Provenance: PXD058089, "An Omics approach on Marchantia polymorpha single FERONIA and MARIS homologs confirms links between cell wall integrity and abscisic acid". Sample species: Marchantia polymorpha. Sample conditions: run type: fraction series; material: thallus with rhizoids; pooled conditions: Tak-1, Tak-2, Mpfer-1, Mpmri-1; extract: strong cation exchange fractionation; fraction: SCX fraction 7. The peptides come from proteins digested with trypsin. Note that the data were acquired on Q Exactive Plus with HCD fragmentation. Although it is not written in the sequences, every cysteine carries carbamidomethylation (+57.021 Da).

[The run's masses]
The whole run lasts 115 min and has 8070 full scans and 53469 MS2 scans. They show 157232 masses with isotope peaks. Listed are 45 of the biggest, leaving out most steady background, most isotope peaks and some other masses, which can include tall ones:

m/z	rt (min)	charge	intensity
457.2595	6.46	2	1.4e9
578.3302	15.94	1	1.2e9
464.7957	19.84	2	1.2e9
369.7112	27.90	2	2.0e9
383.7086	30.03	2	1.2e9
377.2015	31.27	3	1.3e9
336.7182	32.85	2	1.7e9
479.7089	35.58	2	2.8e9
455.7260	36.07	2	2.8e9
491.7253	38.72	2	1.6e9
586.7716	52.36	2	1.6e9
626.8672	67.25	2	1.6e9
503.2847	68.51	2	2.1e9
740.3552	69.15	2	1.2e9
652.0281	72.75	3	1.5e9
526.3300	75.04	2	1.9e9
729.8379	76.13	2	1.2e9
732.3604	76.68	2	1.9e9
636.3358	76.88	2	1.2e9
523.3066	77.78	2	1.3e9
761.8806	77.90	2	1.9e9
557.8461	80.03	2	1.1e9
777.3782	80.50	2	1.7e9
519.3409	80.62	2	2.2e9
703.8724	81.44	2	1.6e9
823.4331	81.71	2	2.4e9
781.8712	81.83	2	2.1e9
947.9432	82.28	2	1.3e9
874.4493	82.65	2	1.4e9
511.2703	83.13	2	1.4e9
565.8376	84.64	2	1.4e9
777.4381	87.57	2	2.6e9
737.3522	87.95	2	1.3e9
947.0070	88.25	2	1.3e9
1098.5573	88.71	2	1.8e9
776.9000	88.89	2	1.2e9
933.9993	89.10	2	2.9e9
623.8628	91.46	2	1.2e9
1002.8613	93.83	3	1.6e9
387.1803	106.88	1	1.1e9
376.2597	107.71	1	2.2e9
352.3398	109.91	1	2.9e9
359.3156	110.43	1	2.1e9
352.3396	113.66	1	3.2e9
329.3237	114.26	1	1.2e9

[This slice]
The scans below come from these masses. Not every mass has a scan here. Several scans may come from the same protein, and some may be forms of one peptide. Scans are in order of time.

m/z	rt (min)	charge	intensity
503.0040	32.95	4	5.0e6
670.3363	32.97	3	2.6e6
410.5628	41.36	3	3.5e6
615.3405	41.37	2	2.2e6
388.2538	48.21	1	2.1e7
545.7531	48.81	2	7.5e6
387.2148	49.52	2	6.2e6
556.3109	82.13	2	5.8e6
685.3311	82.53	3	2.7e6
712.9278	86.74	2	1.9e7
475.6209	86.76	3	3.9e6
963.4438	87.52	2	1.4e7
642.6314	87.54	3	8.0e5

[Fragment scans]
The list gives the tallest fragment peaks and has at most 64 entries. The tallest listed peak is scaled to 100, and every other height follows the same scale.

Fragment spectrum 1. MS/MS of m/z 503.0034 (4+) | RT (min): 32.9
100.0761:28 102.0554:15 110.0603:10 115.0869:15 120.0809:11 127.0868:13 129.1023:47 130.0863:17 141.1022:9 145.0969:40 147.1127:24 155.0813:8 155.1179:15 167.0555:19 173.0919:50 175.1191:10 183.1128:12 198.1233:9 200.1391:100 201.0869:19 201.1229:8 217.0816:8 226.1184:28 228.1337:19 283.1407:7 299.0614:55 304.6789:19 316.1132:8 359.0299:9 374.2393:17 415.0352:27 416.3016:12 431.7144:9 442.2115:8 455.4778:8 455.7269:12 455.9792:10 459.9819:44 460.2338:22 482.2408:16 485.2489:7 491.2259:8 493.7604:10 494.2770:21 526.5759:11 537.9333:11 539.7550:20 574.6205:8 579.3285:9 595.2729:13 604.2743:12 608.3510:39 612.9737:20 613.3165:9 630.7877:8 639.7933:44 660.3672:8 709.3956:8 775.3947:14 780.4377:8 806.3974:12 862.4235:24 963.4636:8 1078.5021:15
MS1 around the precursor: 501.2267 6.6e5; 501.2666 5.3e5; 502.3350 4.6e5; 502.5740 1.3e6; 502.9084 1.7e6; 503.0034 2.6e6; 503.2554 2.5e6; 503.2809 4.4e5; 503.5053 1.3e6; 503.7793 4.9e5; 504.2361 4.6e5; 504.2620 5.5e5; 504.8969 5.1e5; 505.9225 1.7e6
Suggested sequence: ATPQGLDKEDSSATPHGGIK - 90%
Peak annotations:
mz,ion
147.1127,y1
374.2393,y4
608.3510,y6
304.6789,y6++
709.3956,y7
780.4377,y8
806.3974,y16++
537.9333,y16+++
612.9737,y18+++
459.9819,y18++++
173.0919,b2
129.1023,y1-H2O
130.0863,y1-NH3
494.2770,y5-NH3
155.0813,b2-H2O
145.0969,a2
228.1337,GGI internal
283.1407,PQG internal
102.0554,immonium E
460.2338,y18++++ isotope

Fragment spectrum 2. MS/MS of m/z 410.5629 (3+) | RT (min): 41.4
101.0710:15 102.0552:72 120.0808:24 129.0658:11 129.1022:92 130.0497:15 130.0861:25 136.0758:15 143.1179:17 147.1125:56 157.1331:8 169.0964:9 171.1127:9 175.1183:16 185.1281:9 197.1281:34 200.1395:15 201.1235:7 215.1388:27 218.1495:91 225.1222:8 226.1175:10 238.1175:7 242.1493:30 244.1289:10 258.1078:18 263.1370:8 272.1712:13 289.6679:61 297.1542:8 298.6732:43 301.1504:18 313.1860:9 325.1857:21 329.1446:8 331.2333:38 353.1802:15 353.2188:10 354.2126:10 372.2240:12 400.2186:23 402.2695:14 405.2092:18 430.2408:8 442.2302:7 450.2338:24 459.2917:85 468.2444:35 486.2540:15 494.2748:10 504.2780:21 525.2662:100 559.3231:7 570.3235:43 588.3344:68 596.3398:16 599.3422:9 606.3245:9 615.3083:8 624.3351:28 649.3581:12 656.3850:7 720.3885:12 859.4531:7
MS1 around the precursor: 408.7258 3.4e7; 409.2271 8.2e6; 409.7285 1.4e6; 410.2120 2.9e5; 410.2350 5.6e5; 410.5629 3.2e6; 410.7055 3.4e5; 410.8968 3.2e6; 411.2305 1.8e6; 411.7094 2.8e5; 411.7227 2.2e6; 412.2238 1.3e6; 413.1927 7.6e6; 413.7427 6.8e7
Suggested sequence: EIKDGVEGALAK - 99%
Peak annotations:
mz,ion
147.1125,y1
218.1495,y2
331.2333,y3
402.2695,y4
459.2917,y5
588.3344,y6
859.4531,y9
494.2748,y10++
486.2540,b4
129.1022,y1-H2O
130.0861,y1-NH3
200.1395,y2-H2O
201.1235,y2-NH3
570.3235,y6-H2O
225.1222,b2-H2O
353.2188,b3-H2O
468.2444,b4-H2O
525.2662,b5-H2O
263.1370,b5-H2O++
624.3351,b6-H2O
102.0552,a1
215.1388,a2
101.0710,GA-CO internal
129.0658,GA internal
157.1331,AL-CO internal
185.1281,AL internal
242.1493,GAL internal
244.1289,KD internal
258.1078,EGA internal
301.1504,KDG internal
313.1860,GALA internal
400.2186,KDGV internal

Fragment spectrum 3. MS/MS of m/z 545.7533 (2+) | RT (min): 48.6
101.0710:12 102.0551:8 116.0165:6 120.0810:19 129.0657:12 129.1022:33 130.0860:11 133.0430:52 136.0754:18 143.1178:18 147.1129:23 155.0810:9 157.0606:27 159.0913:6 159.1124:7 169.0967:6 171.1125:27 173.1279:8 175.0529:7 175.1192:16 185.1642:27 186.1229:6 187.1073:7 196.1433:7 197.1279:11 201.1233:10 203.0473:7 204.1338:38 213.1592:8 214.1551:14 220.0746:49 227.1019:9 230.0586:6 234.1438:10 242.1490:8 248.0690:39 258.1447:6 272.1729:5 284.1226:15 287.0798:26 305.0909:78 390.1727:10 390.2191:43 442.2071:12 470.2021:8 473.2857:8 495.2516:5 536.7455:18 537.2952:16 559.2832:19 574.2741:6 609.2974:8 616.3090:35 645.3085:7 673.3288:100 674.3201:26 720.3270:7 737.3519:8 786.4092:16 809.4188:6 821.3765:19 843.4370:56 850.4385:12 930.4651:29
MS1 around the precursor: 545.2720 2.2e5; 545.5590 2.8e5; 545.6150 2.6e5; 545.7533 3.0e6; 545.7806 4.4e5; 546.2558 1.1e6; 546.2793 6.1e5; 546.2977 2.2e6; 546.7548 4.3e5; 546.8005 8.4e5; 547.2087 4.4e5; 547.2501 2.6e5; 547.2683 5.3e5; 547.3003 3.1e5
Suggested sequence: CSGLGPEWGK - 99%
Peak annotations:
mz,ion
147.1129,y1
204.1338,y2
616.3090,y5
673.3288,y6
786.4092,y7
843.4370,y8
930.4651,y9
248.0690,b2
305.0909,b3
129.1022,y1-H2O
130.0860,y1-NH3
186.1229,y2-H2O
187.1073,y2-NH3
230.0586,b2-H2O
287.0798,b3-H2O
133.0430,a1
220.0746,a2
536.7455,parent-H2O++
143.1178,GL-CO internal
155.0810,GP internal
171.1125,GL internal
227.1019,PE internal
258.1447,SGL internal
284.1226,GPE internal
470.2021,GPEW internal
102.0551,immonium E
159.0913,immonium W

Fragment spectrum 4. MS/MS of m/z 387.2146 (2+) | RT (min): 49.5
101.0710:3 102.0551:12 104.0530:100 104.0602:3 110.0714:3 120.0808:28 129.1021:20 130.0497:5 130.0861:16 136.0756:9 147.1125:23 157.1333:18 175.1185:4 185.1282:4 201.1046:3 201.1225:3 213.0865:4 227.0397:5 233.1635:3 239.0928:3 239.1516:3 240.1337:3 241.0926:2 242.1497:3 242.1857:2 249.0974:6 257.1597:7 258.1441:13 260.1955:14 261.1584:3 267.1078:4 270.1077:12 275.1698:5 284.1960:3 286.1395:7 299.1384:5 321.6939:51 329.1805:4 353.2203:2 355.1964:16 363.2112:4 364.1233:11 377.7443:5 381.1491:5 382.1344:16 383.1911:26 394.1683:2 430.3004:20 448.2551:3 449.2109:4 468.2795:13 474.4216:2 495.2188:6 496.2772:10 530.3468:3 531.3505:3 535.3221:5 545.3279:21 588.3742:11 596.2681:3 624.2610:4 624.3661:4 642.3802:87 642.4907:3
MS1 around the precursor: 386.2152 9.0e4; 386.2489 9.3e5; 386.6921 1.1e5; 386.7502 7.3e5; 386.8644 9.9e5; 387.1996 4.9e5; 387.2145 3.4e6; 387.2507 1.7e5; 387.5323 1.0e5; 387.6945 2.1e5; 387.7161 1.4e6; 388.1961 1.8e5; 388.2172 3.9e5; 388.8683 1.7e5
Suggested sequence: MPDGLLK - 99%
Peak annotations:
mz,ion
147.1125,y1
260.1955,y2
430.3004,y4
545.3279,y5
642.3802,y6
321.6939,y6++
129.1021,y1-H2O
130.0861,y1-NH3
242.1857,y2-H2O
624.3661,y6-H2O
201.1046,a2
213.0865,PD internal
270.1077,PDG internal
284.1960,GLL internal
286.1395,DGL internal
383.1911,PDGL internal
496.2772,PDGLL internal
104.0530,immonium M

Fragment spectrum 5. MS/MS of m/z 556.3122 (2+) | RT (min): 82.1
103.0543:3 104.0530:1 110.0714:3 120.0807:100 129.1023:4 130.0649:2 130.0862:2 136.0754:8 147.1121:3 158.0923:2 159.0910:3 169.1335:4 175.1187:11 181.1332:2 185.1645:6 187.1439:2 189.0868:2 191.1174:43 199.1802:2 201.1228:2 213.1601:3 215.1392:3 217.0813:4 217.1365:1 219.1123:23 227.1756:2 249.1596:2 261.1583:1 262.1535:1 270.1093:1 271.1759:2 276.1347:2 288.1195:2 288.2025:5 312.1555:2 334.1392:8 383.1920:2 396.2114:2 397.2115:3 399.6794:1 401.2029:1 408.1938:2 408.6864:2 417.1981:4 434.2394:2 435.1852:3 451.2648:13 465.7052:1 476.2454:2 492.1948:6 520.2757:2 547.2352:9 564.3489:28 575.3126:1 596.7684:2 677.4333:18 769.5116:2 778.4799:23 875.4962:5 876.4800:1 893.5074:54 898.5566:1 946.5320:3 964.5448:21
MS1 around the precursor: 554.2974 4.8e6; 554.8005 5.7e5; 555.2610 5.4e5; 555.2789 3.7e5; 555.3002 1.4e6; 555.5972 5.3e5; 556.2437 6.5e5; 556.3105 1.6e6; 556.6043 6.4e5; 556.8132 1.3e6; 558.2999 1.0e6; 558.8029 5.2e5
Suggested sequence: FADTLLYLR - 99%
Peak annotations:
mz,ion
175.1187,y1
288.2025,y2
451.2648,y3
564.3489,y4
677.4333,y5
778.4799,y6
893.5074,y7
964.5448,y8
219.1123,b2
334.1392,b3
435.1852,b4
158.0923,y1-NH3
271.1759,y2-NH3
434.2394,y3-NH3
875.4962,y7-H2O
876.4800,y7-NH3
946.5320,y8-H2O
191.1174,a2
187.1439,TL-CO internal
189.0868,DT-CO internal
199.1802,LL-CO internal
215.1392,TL internal
217.0813,DT internal
227.1756,LL internal
270.1093,ADT-H2O internal
288.1195,ADT internal
401.2029,ADTL internal
120.0807,immonium F
136.0754,immonium Y

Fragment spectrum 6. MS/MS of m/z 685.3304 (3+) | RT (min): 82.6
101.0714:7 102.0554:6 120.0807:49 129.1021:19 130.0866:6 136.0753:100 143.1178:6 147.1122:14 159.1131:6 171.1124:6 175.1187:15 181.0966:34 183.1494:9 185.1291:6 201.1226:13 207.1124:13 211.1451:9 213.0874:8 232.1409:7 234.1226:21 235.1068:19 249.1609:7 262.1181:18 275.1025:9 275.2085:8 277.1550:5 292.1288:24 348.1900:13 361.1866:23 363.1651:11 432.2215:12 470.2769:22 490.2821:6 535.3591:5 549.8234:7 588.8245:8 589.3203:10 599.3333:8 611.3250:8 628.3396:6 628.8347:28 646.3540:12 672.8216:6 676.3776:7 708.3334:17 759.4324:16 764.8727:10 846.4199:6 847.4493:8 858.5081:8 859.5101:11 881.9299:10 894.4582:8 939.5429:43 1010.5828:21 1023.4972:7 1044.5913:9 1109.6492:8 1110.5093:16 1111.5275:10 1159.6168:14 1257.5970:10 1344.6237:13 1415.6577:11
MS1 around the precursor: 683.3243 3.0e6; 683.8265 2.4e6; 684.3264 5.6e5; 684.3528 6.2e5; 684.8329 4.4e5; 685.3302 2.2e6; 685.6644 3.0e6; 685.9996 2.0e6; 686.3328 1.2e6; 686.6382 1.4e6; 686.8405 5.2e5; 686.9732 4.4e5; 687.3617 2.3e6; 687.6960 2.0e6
Suggested sequence: YQAYLASFSEDEDFLKK - 99%
Peak annotations:
mz,ion
147.1122,y1
275.2085,y2
535.3591,y4
894.4582,y7
1023.4972,y8
1110.5093,y9
1257.5970,y10
1344.6237,y11
672.8216,y11++
1415.6577,y12
708.3334,y12++
764.8727,y13++
846.4199,y14++
881.9299,y15++
292.1288,b2
363.1651,b3
129.1021,y1-H2O
130.0866,y1-NH3
275.1025,b2-NH3
348.1900,AYL internal
101.0714,immonium Q
102.0554,immonium E
120.0807,immonium F
136.0753,immonium Y
Probably mixed in: NFVAPPNMIVIR (2+), giving y1 175.1187, b2 262.1181, b3 361.1866, b4 432.2215, y8 939.5429, y9 1010.5828, y10 1109.6492

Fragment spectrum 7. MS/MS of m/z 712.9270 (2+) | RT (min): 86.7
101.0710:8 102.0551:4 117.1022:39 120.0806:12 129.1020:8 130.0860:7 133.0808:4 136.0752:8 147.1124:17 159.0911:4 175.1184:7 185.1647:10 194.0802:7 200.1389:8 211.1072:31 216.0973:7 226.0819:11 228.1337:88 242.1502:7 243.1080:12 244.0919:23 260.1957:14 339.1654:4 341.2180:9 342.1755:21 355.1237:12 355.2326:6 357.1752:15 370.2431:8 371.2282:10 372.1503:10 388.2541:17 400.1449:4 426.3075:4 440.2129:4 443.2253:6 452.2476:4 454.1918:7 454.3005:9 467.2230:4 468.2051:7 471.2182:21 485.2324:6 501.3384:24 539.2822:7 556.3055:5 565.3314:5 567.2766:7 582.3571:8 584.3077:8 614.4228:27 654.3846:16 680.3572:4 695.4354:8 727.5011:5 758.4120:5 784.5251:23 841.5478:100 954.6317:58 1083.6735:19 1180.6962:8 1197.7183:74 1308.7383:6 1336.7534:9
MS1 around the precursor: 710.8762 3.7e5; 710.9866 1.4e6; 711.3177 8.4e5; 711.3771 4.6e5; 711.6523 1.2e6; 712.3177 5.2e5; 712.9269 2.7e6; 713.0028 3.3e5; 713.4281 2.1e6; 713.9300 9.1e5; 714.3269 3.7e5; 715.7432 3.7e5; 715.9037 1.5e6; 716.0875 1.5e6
Suggested sequence: VQNELGGILLQIK - 99%
Peak annotations:
mz,ion
147.1124,y1
260.1957,y2
388.2541,y3
501.3384,y4
614.4228,y5
727.5011,y6
784.5251,y7
841.5478,y8
954.6317,y9
1083.6735,y10
1197.7183,y11
228.1337,b2
342.1755,b3
471.2182,b4
584.3077,b5
129.1020,y1-H2O
130.0860,y1-NH3
370.2431,y3-H2O
371.2282,y3-NH3
1180.6962,y11-NH3
1308.7383,y12-NH3
654.3846,y12-H2O++
211.1072,b2-NH3
454.1918,b4-NH3
567.2766,b5-NH3
200.1389,a2
443.2253,a4
556.3055,a5
216.0973,NE-CO internal
226.0819,NE-H2O internal
242.1502,LQ internal
243.1080,QN internal
244.0919,NE internal
339.1654,NEL-H2O internal
341.2180,LGGI internal
355.2326,LLQ internal
357.1752,NEL internal
372.1503,QNE internal
485.2324,QNEL internal
101.0710,immonium Q
102.0551,immonium E

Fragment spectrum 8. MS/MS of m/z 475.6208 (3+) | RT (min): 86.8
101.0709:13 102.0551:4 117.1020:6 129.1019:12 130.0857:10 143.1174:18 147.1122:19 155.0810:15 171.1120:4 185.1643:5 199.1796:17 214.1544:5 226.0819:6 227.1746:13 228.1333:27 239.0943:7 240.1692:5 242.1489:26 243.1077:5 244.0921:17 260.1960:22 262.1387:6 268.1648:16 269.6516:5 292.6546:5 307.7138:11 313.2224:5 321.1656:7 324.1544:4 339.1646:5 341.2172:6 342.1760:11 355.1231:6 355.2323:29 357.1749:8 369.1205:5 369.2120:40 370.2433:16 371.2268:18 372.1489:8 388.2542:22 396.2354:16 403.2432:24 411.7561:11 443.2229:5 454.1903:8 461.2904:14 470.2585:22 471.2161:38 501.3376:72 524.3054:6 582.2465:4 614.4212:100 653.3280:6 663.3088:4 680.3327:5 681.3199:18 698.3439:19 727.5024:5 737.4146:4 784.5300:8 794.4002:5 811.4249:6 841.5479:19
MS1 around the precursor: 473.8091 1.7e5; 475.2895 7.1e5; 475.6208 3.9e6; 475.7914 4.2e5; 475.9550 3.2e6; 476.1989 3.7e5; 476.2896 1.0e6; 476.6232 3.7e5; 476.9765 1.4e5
Same neutral mass as scan 7, in a different charge state and at about the same time. Shared peaks include that scan's y1, y2, y3, y4, y5, y6, y7 and y8.
Suggested sequence: VQNELGGILLQIK - 99%
Peak annotations:
mz,ion
147.1122,y1
260.1960,y2
388.2542,y3
501.3376,y4
614.4212,y5
307.7138,y5++
727.5024,y6
784.5300,y7
841.5479,y8
228.1333,b2
342.1760,b3
471.2161,b4
698.3439,b7
811.4249,b8
129.1019,y1-H2O
130.0857,y1-NH3
370.2433,y3-H2O
371.2268,y3-NH3
454.1903,b4-NH3
680.3327,b7-H2O
681.3199,b7-NH3
794.4002,b8-NH3
443.2229,a4
143.1174,LG-CO internal
171.1120,LG internal
199.1796,IL-CO internal
214.1544,LQ-CO internal
226.0819,NE-H2O internal
227.1746,IL internal
242.1489,LQ internal
243.1077,QN internal
244.0921,NE internal
339.1646,NEL-H2O internal
341.2172,LGGI internal
355.2323,LLQ internal
357.1749,NEL internal
372.1489,QNE internal
101.0709,immonium Q
102.0551,immonium E

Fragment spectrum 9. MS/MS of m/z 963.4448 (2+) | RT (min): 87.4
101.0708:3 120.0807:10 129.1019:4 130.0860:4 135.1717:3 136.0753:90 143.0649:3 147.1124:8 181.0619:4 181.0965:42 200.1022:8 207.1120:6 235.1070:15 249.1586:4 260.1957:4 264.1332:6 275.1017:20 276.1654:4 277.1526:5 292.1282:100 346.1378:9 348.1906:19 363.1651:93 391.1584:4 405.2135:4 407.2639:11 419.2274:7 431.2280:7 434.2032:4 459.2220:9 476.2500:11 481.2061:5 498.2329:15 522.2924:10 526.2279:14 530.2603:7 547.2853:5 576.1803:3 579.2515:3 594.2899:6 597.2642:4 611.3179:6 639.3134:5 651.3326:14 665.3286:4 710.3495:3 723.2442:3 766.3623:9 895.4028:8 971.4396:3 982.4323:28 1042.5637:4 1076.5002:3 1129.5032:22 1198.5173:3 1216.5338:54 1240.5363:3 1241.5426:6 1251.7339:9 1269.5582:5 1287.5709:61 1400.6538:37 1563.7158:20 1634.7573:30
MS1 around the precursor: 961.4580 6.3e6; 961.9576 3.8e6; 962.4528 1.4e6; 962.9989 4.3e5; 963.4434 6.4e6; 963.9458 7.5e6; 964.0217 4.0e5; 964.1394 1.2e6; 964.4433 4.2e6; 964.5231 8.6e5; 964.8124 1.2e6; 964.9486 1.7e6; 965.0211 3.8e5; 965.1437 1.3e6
Compared with scan 6, this peptide measures about 128.09 Da lighter. Shared peaks include that scan's b2, b3 and y1. Shifted by that mass: that scan's y4 to 407.2639 (y3 here), y7 to 766.3623 (y6 here), y8 to 895.4028 (y7 here), y9 to 982.4323 (y8 here), y10 to 1129.5032 (y9 here).
Suggested sequence: YQAYLASFSEDEDFLK - 99%
Peak annotations:
mz,ion
147.1124,y1
260.1957,y2
407.2639,y3
522.2924,y4
651.3326,y5
766.3623,y6
895.4028,y7
982.4323,y8
1129.5032,y9
1216.5338,y10
1287.5709,y11
1400.6538,y12
1563.7158,y13
1634.7573,y14
292.1282,b2
363.1651,b3
526.2279,b4
639.3134,b5
710.3495,b6
129.1019,y1-H2O
130.0860,y1-NH3
1198.5173,y10-H2O
1269.5582,y11-H2O
275.1017,b2-NH3
346.1378,b3-NH3
264.1332,a2
498.2329,a4
611.3179,a5
200.1022,QA internal
207.1120,AY-CO internal
235.1070,AY internal
249.1586,YL-CO internal
277.1526,YL internal
348.1906,AYL internal
419.2274,AYLA internal
476.2500,QAYL internal
101.0708,immonium Q
120.0807,immonium F
136.0753,immonium Y

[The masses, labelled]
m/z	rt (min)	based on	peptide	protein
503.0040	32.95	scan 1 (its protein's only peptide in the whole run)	ATPQGLDKEDSSATPHGGIK	Malic enzyme (A0A176W8J8) (rests on one peptide)
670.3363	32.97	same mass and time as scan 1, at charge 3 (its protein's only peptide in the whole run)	ATPQGLDKEDSSATPHGGIK	Malic enzyme (A0A176W8J8) (rests on one peptide)
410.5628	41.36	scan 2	EIKDGVEGALAK	Uncharacterized protein (A0AAF6AQJ5)
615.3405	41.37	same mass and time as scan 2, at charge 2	EIKDGVEGALAK	Uncharacterized protein (A0AAF6AQJ5)
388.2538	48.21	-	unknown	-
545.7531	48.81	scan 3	CSGLGPEWGK	Uncharacterized protein (A0AAF6AQJ5)
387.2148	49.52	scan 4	MPDGLLK	Uncharacterized protein (A0AAF6AQJ5)
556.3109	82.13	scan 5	FADTLLYLR	Uncharacterized protein (A0AAF6AQJ5)
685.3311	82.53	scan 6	YQAYLASFSEDEDFLKK	Uncharacterized protein (A0AAF6AQJ5)
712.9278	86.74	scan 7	VQNELGGILLQIK	Uncharacterized protein (A0AAF6AQJ5)
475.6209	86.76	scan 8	VQNELGGILLQIK	Uncharacterized protein (A0AAF6AQJ5)
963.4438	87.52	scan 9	YQAYLASFSEDEDFLK	Uncharacterized protein (A0AAF6AQJ5)
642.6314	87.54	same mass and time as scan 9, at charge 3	YQAYLASFSEDEDFLK	Uncharacterized protein (A0AAF6AQJ5)

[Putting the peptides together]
- Scans 2, 3, 4, 5, 6, 7, 8 and 9: 7 peptides of Uncharacterized protein (Mp_1g15670, A0AAF6AQJ5). These scans cover residues 100-111, 130-138, 155-161, 170-186, 188-200 and 203-212 of its 230 residues.